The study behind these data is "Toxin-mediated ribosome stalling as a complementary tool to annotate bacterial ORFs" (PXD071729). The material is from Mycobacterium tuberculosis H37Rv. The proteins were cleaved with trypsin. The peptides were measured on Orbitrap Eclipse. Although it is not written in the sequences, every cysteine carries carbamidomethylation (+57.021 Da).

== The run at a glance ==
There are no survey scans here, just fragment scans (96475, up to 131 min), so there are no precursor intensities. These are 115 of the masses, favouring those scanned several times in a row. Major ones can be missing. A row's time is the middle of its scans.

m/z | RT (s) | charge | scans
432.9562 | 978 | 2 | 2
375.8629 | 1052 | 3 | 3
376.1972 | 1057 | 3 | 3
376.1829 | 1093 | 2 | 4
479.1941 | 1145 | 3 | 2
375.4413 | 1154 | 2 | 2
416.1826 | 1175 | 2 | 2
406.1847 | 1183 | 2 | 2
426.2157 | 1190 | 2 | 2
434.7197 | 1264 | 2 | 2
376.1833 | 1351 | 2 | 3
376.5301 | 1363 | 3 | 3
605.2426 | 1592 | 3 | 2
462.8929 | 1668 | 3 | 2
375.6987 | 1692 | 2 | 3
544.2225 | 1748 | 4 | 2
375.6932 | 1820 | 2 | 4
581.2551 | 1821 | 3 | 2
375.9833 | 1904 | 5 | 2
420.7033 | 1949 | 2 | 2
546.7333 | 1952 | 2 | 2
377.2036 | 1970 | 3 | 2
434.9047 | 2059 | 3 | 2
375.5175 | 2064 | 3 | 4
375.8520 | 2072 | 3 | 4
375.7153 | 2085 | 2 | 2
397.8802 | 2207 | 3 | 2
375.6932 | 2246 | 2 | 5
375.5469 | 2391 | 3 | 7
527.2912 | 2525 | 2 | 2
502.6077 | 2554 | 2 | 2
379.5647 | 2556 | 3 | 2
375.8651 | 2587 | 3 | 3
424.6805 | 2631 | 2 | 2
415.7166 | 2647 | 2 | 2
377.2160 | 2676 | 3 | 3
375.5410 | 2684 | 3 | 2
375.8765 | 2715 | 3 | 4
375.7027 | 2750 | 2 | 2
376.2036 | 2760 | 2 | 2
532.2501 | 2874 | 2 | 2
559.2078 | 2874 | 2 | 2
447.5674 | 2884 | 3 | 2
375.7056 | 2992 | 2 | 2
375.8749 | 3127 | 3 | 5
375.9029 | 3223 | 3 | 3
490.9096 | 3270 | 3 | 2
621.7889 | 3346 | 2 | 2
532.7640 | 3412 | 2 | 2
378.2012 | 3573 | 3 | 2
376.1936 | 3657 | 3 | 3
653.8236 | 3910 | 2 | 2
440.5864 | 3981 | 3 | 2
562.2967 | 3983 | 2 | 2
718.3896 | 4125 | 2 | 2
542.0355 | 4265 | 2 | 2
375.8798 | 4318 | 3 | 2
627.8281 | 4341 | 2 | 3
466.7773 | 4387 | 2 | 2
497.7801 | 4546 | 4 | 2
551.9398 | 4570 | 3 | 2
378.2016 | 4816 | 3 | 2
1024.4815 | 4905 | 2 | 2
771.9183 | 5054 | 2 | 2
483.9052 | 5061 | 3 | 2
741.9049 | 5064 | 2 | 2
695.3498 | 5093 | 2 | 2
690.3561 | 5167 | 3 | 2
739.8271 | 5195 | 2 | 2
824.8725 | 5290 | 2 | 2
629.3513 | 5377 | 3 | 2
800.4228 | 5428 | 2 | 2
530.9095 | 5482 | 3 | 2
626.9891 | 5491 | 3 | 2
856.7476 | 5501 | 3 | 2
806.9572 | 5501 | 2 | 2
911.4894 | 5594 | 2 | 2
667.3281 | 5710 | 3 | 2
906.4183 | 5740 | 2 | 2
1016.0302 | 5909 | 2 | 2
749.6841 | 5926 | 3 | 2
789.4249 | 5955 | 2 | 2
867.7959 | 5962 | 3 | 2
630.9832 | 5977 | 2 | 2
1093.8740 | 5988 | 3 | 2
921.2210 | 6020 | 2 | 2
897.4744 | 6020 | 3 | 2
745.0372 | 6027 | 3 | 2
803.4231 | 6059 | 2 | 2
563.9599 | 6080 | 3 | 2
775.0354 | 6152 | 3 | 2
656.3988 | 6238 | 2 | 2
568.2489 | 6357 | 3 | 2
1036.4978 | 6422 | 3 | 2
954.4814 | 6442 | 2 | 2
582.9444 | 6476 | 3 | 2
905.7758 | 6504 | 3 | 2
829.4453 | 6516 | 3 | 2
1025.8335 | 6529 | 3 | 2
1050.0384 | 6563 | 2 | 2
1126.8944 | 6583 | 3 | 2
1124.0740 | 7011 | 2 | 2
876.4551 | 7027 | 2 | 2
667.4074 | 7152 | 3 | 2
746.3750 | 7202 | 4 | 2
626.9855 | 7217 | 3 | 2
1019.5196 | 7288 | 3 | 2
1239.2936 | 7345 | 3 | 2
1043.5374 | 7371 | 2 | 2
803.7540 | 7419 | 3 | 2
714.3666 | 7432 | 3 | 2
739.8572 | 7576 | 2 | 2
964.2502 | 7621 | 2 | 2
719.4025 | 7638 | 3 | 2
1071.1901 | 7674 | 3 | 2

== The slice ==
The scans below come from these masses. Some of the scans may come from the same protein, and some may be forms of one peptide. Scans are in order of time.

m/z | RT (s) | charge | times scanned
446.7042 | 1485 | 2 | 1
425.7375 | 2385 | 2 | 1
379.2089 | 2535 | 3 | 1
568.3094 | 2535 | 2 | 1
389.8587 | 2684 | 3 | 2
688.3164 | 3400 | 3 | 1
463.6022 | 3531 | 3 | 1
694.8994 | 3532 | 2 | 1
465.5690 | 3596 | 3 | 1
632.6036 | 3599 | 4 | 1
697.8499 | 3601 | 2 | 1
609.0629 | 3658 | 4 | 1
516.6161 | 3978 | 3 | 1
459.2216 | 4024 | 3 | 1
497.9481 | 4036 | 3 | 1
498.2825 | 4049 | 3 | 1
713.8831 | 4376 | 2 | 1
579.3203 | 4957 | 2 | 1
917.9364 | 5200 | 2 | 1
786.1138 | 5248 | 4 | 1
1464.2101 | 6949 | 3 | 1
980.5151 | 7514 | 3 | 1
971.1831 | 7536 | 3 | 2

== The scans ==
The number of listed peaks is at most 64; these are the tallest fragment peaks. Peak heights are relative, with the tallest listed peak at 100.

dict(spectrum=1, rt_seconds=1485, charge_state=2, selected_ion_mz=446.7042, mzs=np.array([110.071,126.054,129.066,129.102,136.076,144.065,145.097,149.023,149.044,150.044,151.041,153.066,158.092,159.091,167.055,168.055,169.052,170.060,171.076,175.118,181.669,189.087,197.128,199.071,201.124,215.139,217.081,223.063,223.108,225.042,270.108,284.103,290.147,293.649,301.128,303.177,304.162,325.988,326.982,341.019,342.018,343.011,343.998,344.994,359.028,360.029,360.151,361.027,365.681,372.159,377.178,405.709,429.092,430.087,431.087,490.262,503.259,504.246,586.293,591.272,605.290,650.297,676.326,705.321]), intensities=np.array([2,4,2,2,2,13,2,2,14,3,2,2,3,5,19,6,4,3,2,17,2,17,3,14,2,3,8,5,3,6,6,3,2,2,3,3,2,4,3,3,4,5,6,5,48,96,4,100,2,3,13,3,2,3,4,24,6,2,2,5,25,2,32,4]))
Fragment matches:
- 175.118: y1 +R
- 290.147: y2 +D
- 377.178: y3 +S
- 490.262: y4 +I
- 605.290: y5 +D
- 676.326: y6 +A
- 217.081: b2 +DT
- 158.092: y1-NH3
- 360.151: y3-NH3
- 199.071: b2-H2O
- 270.108: b3-H2O
- 189.087: a2
Candidate peptides:
  DTADISDR (99%)
Protein: Sulfite reductase [ferredoxin] (sir, P9WJ03)

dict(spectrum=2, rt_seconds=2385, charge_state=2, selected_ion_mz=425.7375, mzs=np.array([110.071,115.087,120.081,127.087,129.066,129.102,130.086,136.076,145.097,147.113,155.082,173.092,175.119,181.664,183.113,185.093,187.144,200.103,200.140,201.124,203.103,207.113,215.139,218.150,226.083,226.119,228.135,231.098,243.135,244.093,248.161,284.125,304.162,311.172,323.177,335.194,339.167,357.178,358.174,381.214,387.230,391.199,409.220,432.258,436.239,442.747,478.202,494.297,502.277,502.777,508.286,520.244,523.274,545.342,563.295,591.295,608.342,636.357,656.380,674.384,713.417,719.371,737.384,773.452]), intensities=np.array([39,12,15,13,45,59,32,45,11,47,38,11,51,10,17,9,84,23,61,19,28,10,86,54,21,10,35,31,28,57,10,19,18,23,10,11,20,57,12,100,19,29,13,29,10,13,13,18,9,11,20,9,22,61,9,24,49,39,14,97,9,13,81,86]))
Fragment matches:
- 147.113: y1 +K
- 218.150: y2 +A
- 381.214: y3 +Y
- 494.297: y4 +I
- 608.342: y5 +N
- 737.384: y6 +E
- 243.135: b2 +IE
- 357.178: b3 +N
- 129.102: y1-H2O
- 130.086: y1-NH3
- 200.140: y2-H2O
- 201.124: y2-NH3
- 719.371: y6-H2O
- 339.167: b3-H2O
- 215.139: a2
- 391.199: int NIY
- 520.244: int ENIY
- 136.076: Imm-Y
Candidate peptides:
  IENIYAK (99%)
Protein: Sulfite reductase [ferredoxin] (sir, P9WJ03)
Likely co-fragmented peptide: AGAATEVELKER, charge 3, m/z 425.23; its peaks: b2 129.066, y1 175.119, b3 200.103, y2 304.162, y3 432.258, y4 545.342, y5 674.384, y6 773.452

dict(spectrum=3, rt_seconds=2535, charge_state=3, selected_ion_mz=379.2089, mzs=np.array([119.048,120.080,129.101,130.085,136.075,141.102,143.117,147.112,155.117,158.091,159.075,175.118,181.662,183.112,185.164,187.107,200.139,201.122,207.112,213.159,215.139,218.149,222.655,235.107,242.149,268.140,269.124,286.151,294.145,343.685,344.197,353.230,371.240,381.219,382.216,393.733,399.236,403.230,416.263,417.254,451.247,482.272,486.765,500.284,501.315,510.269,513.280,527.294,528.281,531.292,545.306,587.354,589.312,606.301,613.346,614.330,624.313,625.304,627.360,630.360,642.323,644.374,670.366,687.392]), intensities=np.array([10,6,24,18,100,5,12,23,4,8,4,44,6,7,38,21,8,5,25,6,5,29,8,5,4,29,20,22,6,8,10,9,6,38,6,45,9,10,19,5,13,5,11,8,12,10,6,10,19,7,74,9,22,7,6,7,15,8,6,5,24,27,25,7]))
Relative to scan 2, this peptide measures about 285.14 Da heavier. Recurring here: scan 2's y1, y2 and y3. Shifted by that mass: that scan's b2 to 528.281 (b4 here), b3 to 642.323 (b5 here).
Fragment matches:
- 147.112: y1 +K
- 218.149: y2 +A
- 381.219: y3 +Y
- 286.151: b2 +ER
- 399.236: b3 +I
- 528.281: b4 +E
- 642.323: b5 +N
- 129.101: y1-H2O
- 130.085: y1-NH3
- 200.139: y2-H2O
- 201.122: y2-NH3
- 268.140: b2-H2O
- 269.124: b2-NH3
- 382.216: b3-NH3
- 510.269: b4-H2O
- 624.313: b5-H2O
- 625.304: b5-NH3
- 371.240: a3
- 500.284: a4
- 614.330: a5
- 513.280: int RIEN
- 136.075: Imm-Y
Candidate peptides:
  ERIENIYAK (99%)
Protein: Sulfite reductase [ferredoxin] (sir, P9WJ03)

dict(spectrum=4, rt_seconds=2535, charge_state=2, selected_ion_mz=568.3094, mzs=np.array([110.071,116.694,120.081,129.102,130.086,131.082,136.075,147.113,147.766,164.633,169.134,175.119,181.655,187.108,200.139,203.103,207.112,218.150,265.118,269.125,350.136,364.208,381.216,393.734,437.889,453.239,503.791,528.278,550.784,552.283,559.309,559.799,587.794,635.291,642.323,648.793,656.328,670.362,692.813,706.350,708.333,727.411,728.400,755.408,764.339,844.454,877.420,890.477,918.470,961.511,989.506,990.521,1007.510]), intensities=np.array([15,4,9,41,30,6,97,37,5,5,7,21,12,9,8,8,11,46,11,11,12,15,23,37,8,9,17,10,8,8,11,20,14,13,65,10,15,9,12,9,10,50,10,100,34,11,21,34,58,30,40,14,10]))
Same neutral mass as scan 3, at another charge and at about the same time. Shared peaks include that scan's b4, b5, y1, y2 and y3.
Fragment matches:
- 147.113: y1 +K
- 218.150: y2 +A
- 381.216: y3 +Y
- 503.791: y8^2
- 528.278: b4
- 642.323: b5 +N
- 755.408: b6 +I
- 918.470: b7 +Y
- 989.506: b8 +A
- 129.102: y1-H2O
- 130.086: y1-NH3
- 200.139: y2-H2O
- 269.125: b2-NH3
- 727.411: a6
- 890.477: a7
- 961.511: a8
- 559.309: parent-H2O^2
- 559.799: parent-NH3^2
- 136.075: Imm-Y
Candidate peptides:
  ERIENIYAK (99%)
Protein: Sulfite reductase [ferredoxin] (sir, P9WJ03)

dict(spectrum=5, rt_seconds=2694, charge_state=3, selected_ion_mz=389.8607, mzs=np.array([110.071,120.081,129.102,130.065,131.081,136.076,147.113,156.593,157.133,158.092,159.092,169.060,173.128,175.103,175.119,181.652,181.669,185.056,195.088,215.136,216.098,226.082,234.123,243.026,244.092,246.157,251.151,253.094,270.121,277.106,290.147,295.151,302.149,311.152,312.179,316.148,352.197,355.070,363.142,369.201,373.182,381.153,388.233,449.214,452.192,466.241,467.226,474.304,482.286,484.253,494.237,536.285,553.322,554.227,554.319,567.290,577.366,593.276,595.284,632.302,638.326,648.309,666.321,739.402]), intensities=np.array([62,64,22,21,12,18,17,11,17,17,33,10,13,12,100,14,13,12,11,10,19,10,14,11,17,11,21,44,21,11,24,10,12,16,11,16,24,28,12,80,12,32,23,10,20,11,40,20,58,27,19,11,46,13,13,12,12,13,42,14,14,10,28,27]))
Fragment matches:
- 175.119: y1 +R
- 312.179: y2 +H
- 156.593: y2^2
- 369.201: y3 +G
- 482.286: y4 +L
- 553.322: y5 +A
- 739.402: y6 +W
- 244.092: b2 +NE
- 158.092: y1-NH3
- 295.151: y2-NH3
- 226.082: b2-H2O
- 216.098: a2
- 110.071: Imm-H
- 159.092: Imm-W
Candidate peptides:
  NEGQWALGHR (99%)
Protein: Sulfite reductase [ferredoxin] (sir, P9WJ03)

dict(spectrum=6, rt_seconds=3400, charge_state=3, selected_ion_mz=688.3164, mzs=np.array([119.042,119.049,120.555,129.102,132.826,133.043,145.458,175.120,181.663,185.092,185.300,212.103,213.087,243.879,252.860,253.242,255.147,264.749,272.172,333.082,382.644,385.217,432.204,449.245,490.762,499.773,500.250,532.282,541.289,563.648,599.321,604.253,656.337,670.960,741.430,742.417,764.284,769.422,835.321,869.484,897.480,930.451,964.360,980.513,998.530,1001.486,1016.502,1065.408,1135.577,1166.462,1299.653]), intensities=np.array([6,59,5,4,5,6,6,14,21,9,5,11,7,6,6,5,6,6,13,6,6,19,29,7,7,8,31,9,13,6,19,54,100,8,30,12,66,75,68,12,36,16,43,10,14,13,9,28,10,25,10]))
Fragment matches:
- 175.120: y1 +R
- 272.172: y2 +P
- 432.204: y3 +C
- 604.253: y5 +GD
- 764.284: y6 +C
- 382.644: y6^2
- 835.321: y7 +A
- 964.360: y8 +E
- 1065.408: y9 +T
- 1166.462: y10 +T
- 385.217: b3 +RLD
- 500.250: b4 +D
- 599.321: b5 +V
- 656.337: b6 +G
- 769.422: b7 +L
- 897.480: b8 +Q
- 449.245: b8^2
- 998.530: b9 +T
- 499.773: b9^2
- 1299.653: b12 +TEA
- 255.147: y2-NH3
- 980.513: b9-H2O
- 490.762: b9-H2O^2
- 541.289: b10-H2O^2
- 741.430: a7
- 869.484: a8
- 133.043: Imm-C(cam)
Candidate peptides:
  RLDDVGLQTTEACGDCPR (99%)
Protein: Sulfite reductase [ferredoxin] (sir, P9WJ03)

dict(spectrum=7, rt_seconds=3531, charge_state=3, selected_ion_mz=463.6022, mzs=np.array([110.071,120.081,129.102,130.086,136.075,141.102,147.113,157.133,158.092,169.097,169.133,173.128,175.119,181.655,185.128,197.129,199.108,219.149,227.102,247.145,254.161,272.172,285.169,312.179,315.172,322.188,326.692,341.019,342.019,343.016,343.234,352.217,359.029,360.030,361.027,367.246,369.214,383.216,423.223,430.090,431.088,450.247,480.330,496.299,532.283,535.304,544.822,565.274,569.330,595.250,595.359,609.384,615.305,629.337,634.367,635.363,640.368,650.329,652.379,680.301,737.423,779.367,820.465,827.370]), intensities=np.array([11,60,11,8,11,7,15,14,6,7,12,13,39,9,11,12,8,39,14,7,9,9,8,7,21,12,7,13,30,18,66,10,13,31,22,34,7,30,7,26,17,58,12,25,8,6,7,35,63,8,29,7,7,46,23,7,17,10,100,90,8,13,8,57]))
Fragment matches:
- 147.113: y1 +K
- 343.234: y3 +PV
- 569.330: y5 +PE
- 285.169: y5^2
- 640.368: y6 +A
- 737.423: y7 +P
- 369.214: y7^2
- 254.161: b2 +RP
- 367.246: b3 +L
- 480.330: b4 +I
- 595.359: b5 +D
- 652.379: b6 +G
- 326.692: b6^2
- 820.465: b8 +PA
- 129.102: y1-H2O
- 130.086: y1-NH3
- 175.119: b3-H2O^2
- 634.367: b6-H2O
- 423.223: int PEPV
Candidate peptides:
  RPLIDGPAPEPVK (99%)
Protein: Sulfite reductase [ferredoxin] (sir, P9WJ03)
Likely co-fragmented peptide: ALHAAADELLAHR, charge 3, m/z 463.25; its peaks: b2 185.128, y2 312.179, b3 322.188, y3 383.216, y4 496.299, y5 609.384, b7 650.329, b8 779.367

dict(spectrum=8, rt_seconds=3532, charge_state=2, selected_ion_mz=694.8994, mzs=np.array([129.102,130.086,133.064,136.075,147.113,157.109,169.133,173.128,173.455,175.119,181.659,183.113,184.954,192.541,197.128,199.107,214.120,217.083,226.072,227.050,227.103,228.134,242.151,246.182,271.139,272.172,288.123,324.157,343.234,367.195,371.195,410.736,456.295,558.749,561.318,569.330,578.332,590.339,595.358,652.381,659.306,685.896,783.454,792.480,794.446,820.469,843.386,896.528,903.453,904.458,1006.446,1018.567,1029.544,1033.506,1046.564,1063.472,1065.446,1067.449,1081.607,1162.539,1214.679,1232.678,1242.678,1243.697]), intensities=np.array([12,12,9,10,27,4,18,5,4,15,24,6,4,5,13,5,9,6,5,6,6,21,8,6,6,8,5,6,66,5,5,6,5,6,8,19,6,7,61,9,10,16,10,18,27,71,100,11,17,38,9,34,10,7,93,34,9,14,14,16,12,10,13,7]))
Same neutral mass as scan 7, at another charge and at about the same time. Shared peaks include scan 7's b5, b6, b8, y1, y3 and y5.
Fragment matches:
- 147.113: y1 +K
- 246.182: y2 +V
- 343.234: y3 +P
- 569.330: y5 +PE
- 794.446: y8 +GPA
- 1232.678: y12
- 595.358: b5
- 652.381: b6 +G
- 820.469: b8 +PA
- 410.736: b8^2
- 1046.564: b10 +PE
- 1242.678: b12 +PV
- 129.102: y1-H2O
- 130.086: y1-NH3
- 1214.679: y12-H2O
- 578.332: b5-NH3
- 1029.544: b10-NH3
- 1018.567: a10
- 685.896: parent-H2O^2
- 169.133: int PV-CO
- 197.128: int PV
- 199.107: int PE-CO
- 227.103: int PE
- 324.157: int PEP
Candidate peptides:
  RPLIDGPAPEPVK (99%)
Protein: Sulfite reductase [ferredoxin] (sir, P9WJ03)

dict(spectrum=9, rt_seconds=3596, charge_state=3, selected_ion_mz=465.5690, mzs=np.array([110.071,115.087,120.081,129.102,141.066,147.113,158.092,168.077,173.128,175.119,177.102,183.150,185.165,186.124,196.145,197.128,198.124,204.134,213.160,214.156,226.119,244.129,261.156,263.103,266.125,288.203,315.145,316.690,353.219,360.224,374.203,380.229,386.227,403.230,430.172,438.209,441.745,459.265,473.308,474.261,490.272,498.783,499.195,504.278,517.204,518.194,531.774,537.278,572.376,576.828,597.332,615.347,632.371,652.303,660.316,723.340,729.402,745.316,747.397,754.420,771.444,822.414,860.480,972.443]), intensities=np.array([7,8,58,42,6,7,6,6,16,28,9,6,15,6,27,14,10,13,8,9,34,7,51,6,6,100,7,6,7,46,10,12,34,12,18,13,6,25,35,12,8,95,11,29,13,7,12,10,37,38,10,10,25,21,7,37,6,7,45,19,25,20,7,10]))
Fragment matches:
- 175.119: y1 +R
- 288.203: y2 +L
- 403.230: y3 +D
- 504.278: y4 +T
- 632.371: y5 +K
- 316.690: y5^2
- 747.397: y6 +D
- 374.203: y6^2
- 860.480: y7 +I
- 474.261: y8^2 +S
- 531.774: y9^2 +D
- 244.129: y4-NH3^2
- 615.347: y5-NH3
- 168.077: b2-H2O
- 315.145: b3-H2O
- 430.172: b4-H2O
- 517.204: b5-H2O
- 745.316: b7-H2O
- 158.092: a2
- 120.081: Imm-F
Candidate peptides:
  QGFDSIDKTDLR (99%)
Protein: Sulfite reductase [ferredoxin] (sir, P9WJ03)

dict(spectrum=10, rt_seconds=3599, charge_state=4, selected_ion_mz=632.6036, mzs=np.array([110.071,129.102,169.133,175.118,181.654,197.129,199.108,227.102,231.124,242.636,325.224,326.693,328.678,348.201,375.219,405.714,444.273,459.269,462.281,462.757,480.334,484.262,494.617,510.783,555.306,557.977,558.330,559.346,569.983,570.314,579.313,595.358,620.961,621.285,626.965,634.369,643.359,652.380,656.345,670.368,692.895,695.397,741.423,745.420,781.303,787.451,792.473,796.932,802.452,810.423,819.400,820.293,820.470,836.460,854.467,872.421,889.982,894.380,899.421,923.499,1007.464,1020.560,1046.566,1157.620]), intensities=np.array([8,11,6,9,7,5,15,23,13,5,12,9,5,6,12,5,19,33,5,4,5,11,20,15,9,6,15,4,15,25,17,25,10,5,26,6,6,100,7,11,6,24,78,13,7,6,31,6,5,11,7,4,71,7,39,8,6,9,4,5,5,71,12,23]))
Against scan 7, the neutral mass is about 1138.60 Da heavier. Shared peaks include scan 7's b4, b5, b6, b6^2 and b8. Moved by the same mass, divided by the ion's charge: that scan's y5^2 to 854.467 (y15^2 here).
Fragment matches:
- 175.118: y1 +R
- 459.269: y4 +GVQ
- 695.397: y6 +HV
- 348.201: y6^2
- 810.423: y7 +D
- 405.714: y7^2
- 923.499: y8 +I
- 1020.560: y9 +P
- 510.783: y9^2
- 1157.620: y10 +H
- 579.313: y10^2
- 643.359: y11^2 +K
- 692.895: y12^2 +V
- 741.423: y13^2 +P
- 494.617: y13^3
- 854.467: y15^2 +PE
- 569.983: y15^3
- 889.982: y16^2 +A
- 480.334: b4
- 595.358: b5 +D
- 652.380: b6 +G
- 326.693: b6^2
- 375.219: b7^2 +P
- 820.470: b8 +A
- 1046.566: b10 +PE
- 796.932: y14-H2O^2
- 634.369: b6-H2O
- 802.452: b8-H2O
- 745.420: b14-H2O^2
- 792.473: a8
- 169.133: int PV-CO
- 197.129: int PV
- 199.108: int PE-CO
- 227.102: int PE
- 325.224: int PVK
- 462.281: int PVKH
- 110.071: Imm-H
- 570.314: y15^3+i
Candidate peptides:
  RPLIDGPAPEPVKHPIDHVGVQR (99%)
Protein: Sulfite reductase [ferredoxin] (sir, P9WJ03)

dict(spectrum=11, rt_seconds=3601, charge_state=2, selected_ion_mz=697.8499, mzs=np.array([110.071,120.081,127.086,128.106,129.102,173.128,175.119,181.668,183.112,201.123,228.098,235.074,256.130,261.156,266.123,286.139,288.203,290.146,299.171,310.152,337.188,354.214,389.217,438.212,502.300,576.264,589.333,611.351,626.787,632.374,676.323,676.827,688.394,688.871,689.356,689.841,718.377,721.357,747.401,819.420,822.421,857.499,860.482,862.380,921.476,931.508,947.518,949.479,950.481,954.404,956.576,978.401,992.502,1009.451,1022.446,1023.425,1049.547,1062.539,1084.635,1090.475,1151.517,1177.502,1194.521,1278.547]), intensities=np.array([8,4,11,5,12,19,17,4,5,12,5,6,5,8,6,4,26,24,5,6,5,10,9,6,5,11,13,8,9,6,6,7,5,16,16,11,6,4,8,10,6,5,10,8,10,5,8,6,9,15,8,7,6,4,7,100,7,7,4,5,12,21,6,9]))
The same neutral mass as scan 9, at another charge and at about the same time. Recurring here: scan 9's y1, y2, y5, y6 and y7.
Fragment matches:
- 175.119: y1 +R
- 288.203: y2 +L
- 632.374: y5 +KTD
- 747.401: y6 +D
- 860.482: y7 +I
- 947.518: y8 +S
- 1062.539: y9 +D
- 1090.475: b10-NH3
- 120.081: Imm-F
Candidate peptides:
  QGFDSIDKTDLR (90%)
Protein: Sulfite reductase [ferredoxin] (sir, P9WJ03)
Likely co-fragmented peptide: ATHQVDAVVLVGGK, charge 2, m/z 697.40; its peaks: y3 261.156, b3 310.152, b4 438.212, b9 921.476, y10 956.576, y11 1084.635

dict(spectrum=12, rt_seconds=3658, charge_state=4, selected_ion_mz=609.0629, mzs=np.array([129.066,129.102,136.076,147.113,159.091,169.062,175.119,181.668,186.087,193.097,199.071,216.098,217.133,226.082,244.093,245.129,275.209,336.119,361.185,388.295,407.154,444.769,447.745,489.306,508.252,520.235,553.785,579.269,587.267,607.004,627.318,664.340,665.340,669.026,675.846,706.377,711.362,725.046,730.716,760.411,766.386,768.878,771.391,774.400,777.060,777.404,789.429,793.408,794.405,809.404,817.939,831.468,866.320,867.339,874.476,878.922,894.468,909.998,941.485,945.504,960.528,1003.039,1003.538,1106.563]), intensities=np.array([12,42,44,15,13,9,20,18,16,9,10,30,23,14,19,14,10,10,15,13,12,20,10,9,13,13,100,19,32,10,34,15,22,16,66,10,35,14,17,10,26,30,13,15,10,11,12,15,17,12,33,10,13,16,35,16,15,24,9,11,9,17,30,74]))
Fragment matches:
- 147.113: y1 +K
- 275.209: y2 +K
- 388.295: y3 +L
- 760.411: y6 +NEE
- 831.468: y7 +A
- 945.504: y8 +N
- 789.429: y13^2
- 817.939: y14^2 +G
- 874.476: y15^2 +L
- 909.998: y16^2 +A
- 607.004: y16^3
- 1003.039: y17^2 +W
- 669.026: y17^3
- 730.716: y19^3 +GQ
- 244.093: b2 +NE
- 129.102: y1-H2O
- 226.082: b2-H2O
- 216.098: a2
- 159.091: Imm-W
- 1003.538: y17^2+i
Candidate peptides:
  NEGQWALGHREPLNANEELKK (99%)
Protein: Sulfite reductase [ferredoxin] (sir, P9WJ03)

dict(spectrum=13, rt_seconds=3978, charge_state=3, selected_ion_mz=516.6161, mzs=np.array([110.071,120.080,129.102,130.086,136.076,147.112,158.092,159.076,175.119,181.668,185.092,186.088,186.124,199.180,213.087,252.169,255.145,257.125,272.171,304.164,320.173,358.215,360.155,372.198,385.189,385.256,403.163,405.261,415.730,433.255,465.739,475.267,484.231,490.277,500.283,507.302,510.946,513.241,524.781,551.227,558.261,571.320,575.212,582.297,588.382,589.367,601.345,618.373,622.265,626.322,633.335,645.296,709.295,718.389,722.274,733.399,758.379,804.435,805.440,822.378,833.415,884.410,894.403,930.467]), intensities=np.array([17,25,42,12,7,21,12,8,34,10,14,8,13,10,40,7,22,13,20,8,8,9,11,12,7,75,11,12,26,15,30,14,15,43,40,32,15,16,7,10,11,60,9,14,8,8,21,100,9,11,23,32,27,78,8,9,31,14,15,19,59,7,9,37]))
Fragment matches:
- 175.119: y1 +R
- 272.171: y2 +P
- 385.256: y3 +L
- 500.283: y4 +D
- 571.320: y5 +A
- 718.389: y6 +F
- 833.415: y7 +D
- 930.467: y8 +P
- 465.739: y8^2
- 320.173: b2 +RY
- 433.255: b3 +I
- 490.277: b4 +G
- 618.373: b5 +K
- 358.215: b6^2 +P
- 415.730: b7^2 +D
- 524.781: b9^2 +FA
- 582.297: b10^2 +D
- 158.092: y1-NH3
- 255.145: y2-NH3
- 601.345: b5-NH3
- 405.261: a3
- 185.092: int PD-CO
- 186.124: int GK
- 213.087: int PD
- 360.155: int PDF
- 120.080: Imm-F
- 136.076: Imm-Y
Candidate peptides:
  RYIGKPDFADLPR (99%)
Protein: Sulfite reductase [ferredoxin] (sir, P9WJ03)

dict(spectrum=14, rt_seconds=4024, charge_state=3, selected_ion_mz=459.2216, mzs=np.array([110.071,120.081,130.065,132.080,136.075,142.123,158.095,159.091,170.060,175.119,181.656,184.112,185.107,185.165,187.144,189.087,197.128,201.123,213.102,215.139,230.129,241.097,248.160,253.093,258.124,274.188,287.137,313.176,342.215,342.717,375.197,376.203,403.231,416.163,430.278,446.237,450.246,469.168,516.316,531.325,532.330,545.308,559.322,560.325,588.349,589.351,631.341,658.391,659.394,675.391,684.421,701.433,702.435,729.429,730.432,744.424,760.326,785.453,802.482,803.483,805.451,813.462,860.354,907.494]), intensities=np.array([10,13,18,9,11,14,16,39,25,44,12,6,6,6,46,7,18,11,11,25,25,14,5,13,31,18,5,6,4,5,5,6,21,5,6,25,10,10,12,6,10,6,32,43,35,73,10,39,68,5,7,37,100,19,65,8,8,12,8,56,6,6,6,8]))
Fragment matches:
- 175.119: y1 +R
- 274.188: y2 +V
- 403.231: y3 +E
- 516.316: y4 +I
- 631.341: y5 +D
- 744.424: y6 +L
- 907.494: y7 +Y
- 469.168: b4
- 158.095: y1-NH3
- 189.087: a2
- 110.071: Imm-H
- 136.075: Imm-Y
Candidate peptides:
  SEDHYLDIEVR (90%)
Protein: DUF402 domain-containing protein (Rv1632c, O06149)
Likely co-fragmented peptide: ITLGTALAR, charge 2, m/z 458.29; its peaks: b2 215.139, y4 430.278, y5 531.325, y6 588.349, y7 701.433, y8 802.482

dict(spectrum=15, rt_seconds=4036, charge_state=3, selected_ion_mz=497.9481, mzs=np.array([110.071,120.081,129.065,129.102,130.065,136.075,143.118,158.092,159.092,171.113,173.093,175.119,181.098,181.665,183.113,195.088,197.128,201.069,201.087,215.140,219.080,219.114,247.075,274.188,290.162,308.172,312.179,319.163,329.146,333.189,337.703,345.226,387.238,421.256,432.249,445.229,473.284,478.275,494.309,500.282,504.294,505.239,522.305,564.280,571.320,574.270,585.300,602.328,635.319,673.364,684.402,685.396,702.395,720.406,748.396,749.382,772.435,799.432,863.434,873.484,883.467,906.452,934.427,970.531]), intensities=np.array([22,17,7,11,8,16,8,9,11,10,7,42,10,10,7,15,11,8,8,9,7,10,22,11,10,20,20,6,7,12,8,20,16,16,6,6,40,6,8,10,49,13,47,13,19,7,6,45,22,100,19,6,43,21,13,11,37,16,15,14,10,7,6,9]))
Fragment matches:
- 175.119: y1 +R
- 274.188: y2 +V
- 345.226: y3 +A
- 473.284: y4 +Q
- 602.328: y5 +E
- 673.364: y6 +A
- 772.435: y7 +V
- 873.484: y8 +T
- 970.531: y9 +P
- 195.088: b2 +HG
- 308.172: b3 +L
- 421.256: b4 +L
- 522.305: b5 +T
- 720.406: b7 +PT
- 158.092: y1-NH3
- 585.300: y5-NH3
- 290.162: b3-H2O
- 504.294: b5-H2O
- 702.395: b7-H2O
- 494.309: a5
- 143.118: int GL-CO
- 171.113: int GL
- 173.093: int AE-CO
- 197.128: int LT-H2O
- 201.087: int AE
- 215.140: int LT
- 329.146: int AEQ
- 110.071: Imm-H
Candidate peptides:
  HGLLTPTVAEQAVR (99%)
Protein: DUF402 domain-containing protein (Rv1632c, O06149)

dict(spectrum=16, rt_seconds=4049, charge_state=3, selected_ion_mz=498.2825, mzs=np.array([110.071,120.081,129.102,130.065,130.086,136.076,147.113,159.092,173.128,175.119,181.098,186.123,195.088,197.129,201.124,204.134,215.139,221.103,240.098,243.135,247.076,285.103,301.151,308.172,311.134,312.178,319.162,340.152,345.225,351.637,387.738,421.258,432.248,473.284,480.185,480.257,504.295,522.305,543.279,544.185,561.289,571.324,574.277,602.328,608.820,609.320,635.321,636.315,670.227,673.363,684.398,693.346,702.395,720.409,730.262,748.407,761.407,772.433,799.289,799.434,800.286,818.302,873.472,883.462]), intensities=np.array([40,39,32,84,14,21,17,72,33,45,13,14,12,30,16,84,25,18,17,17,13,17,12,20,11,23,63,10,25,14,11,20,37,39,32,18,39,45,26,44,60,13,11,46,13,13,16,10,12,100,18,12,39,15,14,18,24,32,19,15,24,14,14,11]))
Fragment matches:
- 175.119: y1 +R
- 345.225: y3 +AV
- 473.284: y4 +Q
- 602.328: y5 +E
- 673.363: y6 +A
- 772.433: y7 +V
- 195.088: b2 +HG
- 308.172: b3 +L
- 421.258: b4 +L
- 522.305: b5 +T
- 720.409: b7 +PT
- 504.295: b5-H2O
- 702.395: b7-H2O
- 110.071: Imm-H
Candidate peptides:
  HGLLTPTVAEQAVR selected as M+1 (99%)
Protein: DUF402 domain-containing protein (Rv1632c, O06149)

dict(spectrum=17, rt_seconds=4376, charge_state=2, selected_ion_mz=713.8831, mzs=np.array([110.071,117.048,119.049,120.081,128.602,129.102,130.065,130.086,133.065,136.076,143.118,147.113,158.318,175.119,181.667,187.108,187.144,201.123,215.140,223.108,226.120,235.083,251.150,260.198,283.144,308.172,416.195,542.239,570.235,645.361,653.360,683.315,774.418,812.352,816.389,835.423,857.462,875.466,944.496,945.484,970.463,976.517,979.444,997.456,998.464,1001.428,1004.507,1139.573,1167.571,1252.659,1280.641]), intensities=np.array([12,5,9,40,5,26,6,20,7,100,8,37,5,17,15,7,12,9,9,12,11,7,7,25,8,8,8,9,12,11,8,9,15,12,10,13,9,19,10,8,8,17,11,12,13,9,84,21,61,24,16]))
Fragment matches:
- 147.113: y1 +K
- 260.198: y2 +L
- 653.360: y5 +TEY
- 774.418: b6
- 875.466: b7 +T
- 1004.507: b8 +E
- 1167.571: b9 +Y
- 1280.641: b10 +L
- 129.102: y1-H2O
- 130.086: y1-NH3
- 416.195: b3-NH3
- 857.462: b7-H2O
- 976.517: a8
- 1139.573: a9
- 1252.659: a10
- 120.081: Imm-F
- 136.076: Imm-Y
Candidate peptides:
  FREVLETEYLK (99%)
Protein: Sulfite reductase [ferredoxin] (sir, P9WJ03)

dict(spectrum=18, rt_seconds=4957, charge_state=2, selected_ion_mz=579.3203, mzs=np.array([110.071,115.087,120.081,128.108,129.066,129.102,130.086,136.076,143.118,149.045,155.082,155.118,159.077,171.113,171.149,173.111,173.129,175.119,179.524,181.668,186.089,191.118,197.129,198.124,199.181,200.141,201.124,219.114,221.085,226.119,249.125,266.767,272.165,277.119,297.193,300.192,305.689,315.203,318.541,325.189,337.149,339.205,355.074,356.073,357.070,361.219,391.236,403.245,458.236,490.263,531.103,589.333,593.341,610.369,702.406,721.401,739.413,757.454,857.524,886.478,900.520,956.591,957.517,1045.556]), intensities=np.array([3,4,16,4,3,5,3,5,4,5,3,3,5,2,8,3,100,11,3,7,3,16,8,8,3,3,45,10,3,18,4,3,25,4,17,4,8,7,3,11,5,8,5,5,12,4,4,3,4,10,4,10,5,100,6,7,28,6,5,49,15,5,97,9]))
Fragment matches:
- 175.119: y1 +R
- 610.369: y5
- 305.689: y5^2
- 739.413: y6 +E
- 957.517: y8 +AF
- 201.124: b2 +SI
- 272.165: b3 +A
- 886.478: b8
- 593.341: y5-NH3
- 721.401: y6-H2O
- 173.129: a2
- 191.118: int AF-CO
- 198.124: int PQ-CO
- 219.114: int AF
- 226.119: int PQ
- 249.125: int FE-CO
- 277.119: int FE
- 339.205: int PQL
- 120.081: Imm-F
Candidate peptides:
  SIAFEPQLPR (99%)
Protein: Probable fatty-acid-CoA ligase FadD4 (Fatty-acid-CoA synthetase) (Fatty-acid-CoA synthase) (fadD4, P96396)

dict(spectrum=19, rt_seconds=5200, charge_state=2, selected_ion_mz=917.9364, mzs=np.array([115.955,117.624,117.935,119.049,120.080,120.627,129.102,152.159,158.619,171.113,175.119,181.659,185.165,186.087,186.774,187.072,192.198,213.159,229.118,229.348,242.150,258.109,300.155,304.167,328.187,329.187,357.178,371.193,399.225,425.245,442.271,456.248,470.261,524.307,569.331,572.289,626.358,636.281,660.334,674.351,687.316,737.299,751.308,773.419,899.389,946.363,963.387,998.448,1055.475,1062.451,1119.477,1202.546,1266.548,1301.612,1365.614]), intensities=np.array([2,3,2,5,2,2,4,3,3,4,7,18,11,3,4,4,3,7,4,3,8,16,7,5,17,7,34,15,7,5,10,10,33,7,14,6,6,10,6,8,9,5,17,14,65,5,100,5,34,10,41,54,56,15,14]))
Fragment matches:
- 175.119: y1 +R
- 636.281: y5
- 751.308: y6 +D
- 963.387: y8 +PD
- 1062.451: y9 +V
- 1119.477: y10 +G
- 1266.548: y11 +F
- 1365.614: y12 +V
- 213.159: b2 +VL
- 328.187: b3 +D
- 399.225: b4 +A
- 470.261: b5 +A
- 569.331: b6 +V
- 773.419: b8 +FG
- 899.389: y8-CH4SO
- 946.363: y8-NH3
- 1055.475: y10-CH4SO
- 1202.546: y11-CH4SO
- 1301.612: y12-CH4SO
- 185.165: a2
- 442.271: a5
- 171.113: int AV
- 186.087: int GQ
- 187.072: int DA
- 229.118: int LD
- 242.150: int AAV
- 258.109: int DAA
- 300.155: int LDA
- 304.167: int VFG
- 357.178: int DAAV
- 371.193: int LDAA
- 120.080: Imm-F
Candidate peptides:
  VLDAAVFGVPDDEM(ox)GQR (99%)
Protein: Probable fatty-acid-CoA ligase FadD4 (Fatty-acid-CoA synthetase) (Fatty-acid-CoA synthase) (fadD4, P96396)

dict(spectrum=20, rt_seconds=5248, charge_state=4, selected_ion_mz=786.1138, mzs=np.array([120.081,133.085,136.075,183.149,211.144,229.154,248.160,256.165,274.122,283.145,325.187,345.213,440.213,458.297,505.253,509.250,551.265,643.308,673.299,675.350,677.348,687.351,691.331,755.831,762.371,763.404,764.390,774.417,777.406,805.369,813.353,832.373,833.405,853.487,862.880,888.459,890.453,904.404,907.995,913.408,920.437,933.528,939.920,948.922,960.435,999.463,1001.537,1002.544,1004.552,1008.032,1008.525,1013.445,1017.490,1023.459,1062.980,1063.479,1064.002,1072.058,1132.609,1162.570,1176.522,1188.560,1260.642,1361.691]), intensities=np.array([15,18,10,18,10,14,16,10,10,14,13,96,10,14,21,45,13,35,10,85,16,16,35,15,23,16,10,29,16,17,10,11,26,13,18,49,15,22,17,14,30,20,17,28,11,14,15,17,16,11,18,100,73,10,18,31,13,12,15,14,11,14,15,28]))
Fragment matches:
- 505.253: y4
- 691.331: y5 +W
- 762.371: y6 +A
- 833.405: y7 +A
- 920.437: y8 +S
- 1017.490: y9 +P
- 509.250: y9^2
- 755.831: b14^2
- 805.369: b15^2 +V
- 862.880: b16^2 +D
- 913.408: b17^2 +T
- 948.922: b18^2 +A
- 1013.445: b19^2 +E
- 1062.980: b20^2 +V
- 904.404: b17-H2O^2
- 939.920: b18-H2O^2
- 120.081: Imm-F
- 1063.479: b20^2+i
Candidate peptides:
  ASTEVEHFAGSQHEVDTAEVPSAAWGWSR (90%)
Protein: Uncharacterized protein Rv2876 (Rv2876, P9WL39)
Likely co-fragmented peptide: AAICEQGTFGGTCLNVGCIPTK, charge 3, m/z 785.37; its peaks: y2 248.160, b3 256.165, y3 345.213, y4 458.297, b6 673.299, y6 675.350, y7 774.417, y8 888.459

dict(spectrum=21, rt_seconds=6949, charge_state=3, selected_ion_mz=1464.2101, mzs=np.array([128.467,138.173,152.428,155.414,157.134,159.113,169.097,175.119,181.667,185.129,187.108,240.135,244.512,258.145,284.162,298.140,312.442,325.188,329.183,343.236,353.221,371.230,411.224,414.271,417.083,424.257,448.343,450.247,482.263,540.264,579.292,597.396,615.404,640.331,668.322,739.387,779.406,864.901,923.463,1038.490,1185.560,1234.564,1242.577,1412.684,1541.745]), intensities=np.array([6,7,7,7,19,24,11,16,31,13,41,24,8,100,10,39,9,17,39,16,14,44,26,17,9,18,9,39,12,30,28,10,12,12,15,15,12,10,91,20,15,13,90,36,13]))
Fragment matches: no assignments
Candidate peptides: none found

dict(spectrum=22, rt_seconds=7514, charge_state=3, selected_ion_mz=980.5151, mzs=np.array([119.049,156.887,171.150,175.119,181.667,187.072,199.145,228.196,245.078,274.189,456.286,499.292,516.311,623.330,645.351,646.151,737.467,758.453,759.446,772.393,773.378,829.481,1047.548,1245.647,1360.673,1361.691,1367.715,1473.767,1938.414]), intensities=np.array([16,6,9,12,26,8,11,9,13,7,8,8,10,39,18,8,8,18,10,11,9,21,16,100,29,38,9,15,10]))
Fragment matches:
- 175.119: y1 +R
- 274.189: y2 +V
- 516.311: y4 +EI
- 645.351: y5 +E
- 758.453: y6 +I
- 829.481: y7 +A
- 1047.548: y8 +W(diox)
- 1245.647: y10 +PT
- 623.330: y10^2
- 1360.673: y11 +D
- 1473.767: y12 +L
- 199.145: b2 +VV
- 456.286: b5 +LGS
- 737.467: b8 +PLA
- 1367.715: b14
- 499.292: y4-NH3
- 171.150: a2
- 187.072: int GE
- 245.078: int DE
Candidate peptides:
  VVLGSPLAGESLDEVLDPTW(diox)AIEEIVR (90%)
Protein: Sulfite reductase [ferredoxin] (sir, P9WJ03)

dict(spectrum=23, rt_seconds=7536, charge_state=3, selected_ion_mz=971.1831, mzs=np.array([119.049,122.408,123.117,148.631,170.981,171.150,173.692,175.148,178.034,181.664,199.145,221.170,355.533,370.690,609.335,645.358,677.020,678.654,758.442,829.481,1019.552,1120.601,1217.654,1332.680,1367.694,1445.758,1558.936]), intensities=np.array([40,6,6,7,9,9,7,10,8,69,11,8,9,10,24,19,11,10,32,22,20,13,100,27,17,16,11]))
Fragment matches:
- 645.358: y5
- 758.442: y6 +I
- 829.481: y7 +A
- 1019.552: y8 +W(kyn)
- 1120.601: y9 +T
- 1217.654: y10 +P
- 609.335: y10^2
- 1332.680: y11 +D
- 1445.758: y12 +L
- 199.145: b2 +VV
- 171.150: a2
Candidate peptides:
  VVLGSPLAGESLDEVLDPTW(kyn)AIEEIVR (40%)
Protein: Sulfite reductase [ferredoxin] (sir, P9WJ03), if the peptide is right

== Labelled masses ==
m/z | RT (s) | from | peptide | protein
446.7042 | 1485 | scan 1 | DTADISDR | sir
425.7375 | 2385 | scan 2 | IENIYAK | sir
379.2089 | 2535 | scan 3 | ERIENIYAK | sir
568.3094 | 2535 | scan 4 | ERIENIYAK | sir
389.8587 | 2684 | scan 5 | NEGQWALGHR | sir
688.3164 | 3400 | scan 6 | RLDDVGLQTTEACGDCPR | sir
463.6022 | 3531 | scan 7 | RPLIDGPAPEPVK | sir
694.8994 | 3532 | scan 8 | RPLIDGPAPEPVK | sir
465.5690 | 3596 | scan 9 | QGFDSIDKTDLR | sir
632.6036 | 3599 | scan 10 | RPLIDGPAPEPVKHPIDHVGVQR | sir
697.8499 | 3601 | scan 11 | QGFDSIDKTDLR | sir
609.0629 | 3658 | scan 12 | NEGQWALGHREPLNANEELKK | sir
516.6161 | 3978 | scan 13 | RYIGKPDFADLPR | sir
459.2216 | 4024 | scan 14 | SEDHYLDIEVR | DUF402 domain-containing protein (O06149)
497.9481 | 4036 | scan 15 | HGLLTPTVAEQAVR | DUF402 domain-containing protein (O06149)
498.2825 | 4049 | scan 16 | HGLLTPTVAEQAVR selected as M+1 | DUF402 domain-containing protein (O06149)
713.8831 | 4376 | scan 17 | FREVLETEYLK | sir
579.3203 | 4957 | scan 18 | SIAFEPQLPR | fadD4
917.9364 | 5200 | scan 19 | VLDAAVFGVPDDEM(ox)GQR | fadD4
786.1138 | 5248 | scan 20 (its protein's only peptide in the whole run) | ASTEVEHFAGSQHEVDTAEVPSAAWGWSR | Rv2876 (rests on one peptide)
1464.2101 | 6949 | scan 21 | unknown | -
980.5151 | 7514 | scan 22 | VVLGSPLAGESLDEVLDPTW(diox)AIEEIVR | sir
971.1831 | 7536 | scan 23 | VVLGSPLAGESLDEVLDPTW(kyn)AIEEIVR (only a guess) | sir, if the peptide is right

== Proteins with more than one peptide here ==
- Scans 1, 2, 3, 4, 5, 6, 7, 8, 9, 10, 11, 12, 13, 17 and 22: 12 peptides of Sulfite reductase [ferredoxin] (sir, P9WJ03). These scans cover residues 11-31, 40-60, 123-130, 149-206 and 303-336 of its 555 residues. Scan 23 may belong here too.
- Scans 14, 15 and 16: 2 peptides of DUF402 domain-containing protein (Rv1632c, O06149). These scans cover residues 72-82 and 101-114 of its 147 residues.
- Scans 18 and 19: 2 peptides of Probable fatty-acid-CoA ligase FadD4 (Fatty-acid-CoA synthetase) (Fatty-acid-CoA synthase) (fadD4, P96396). These scans cover residues 458-474 and 511-520 of its 537 residues.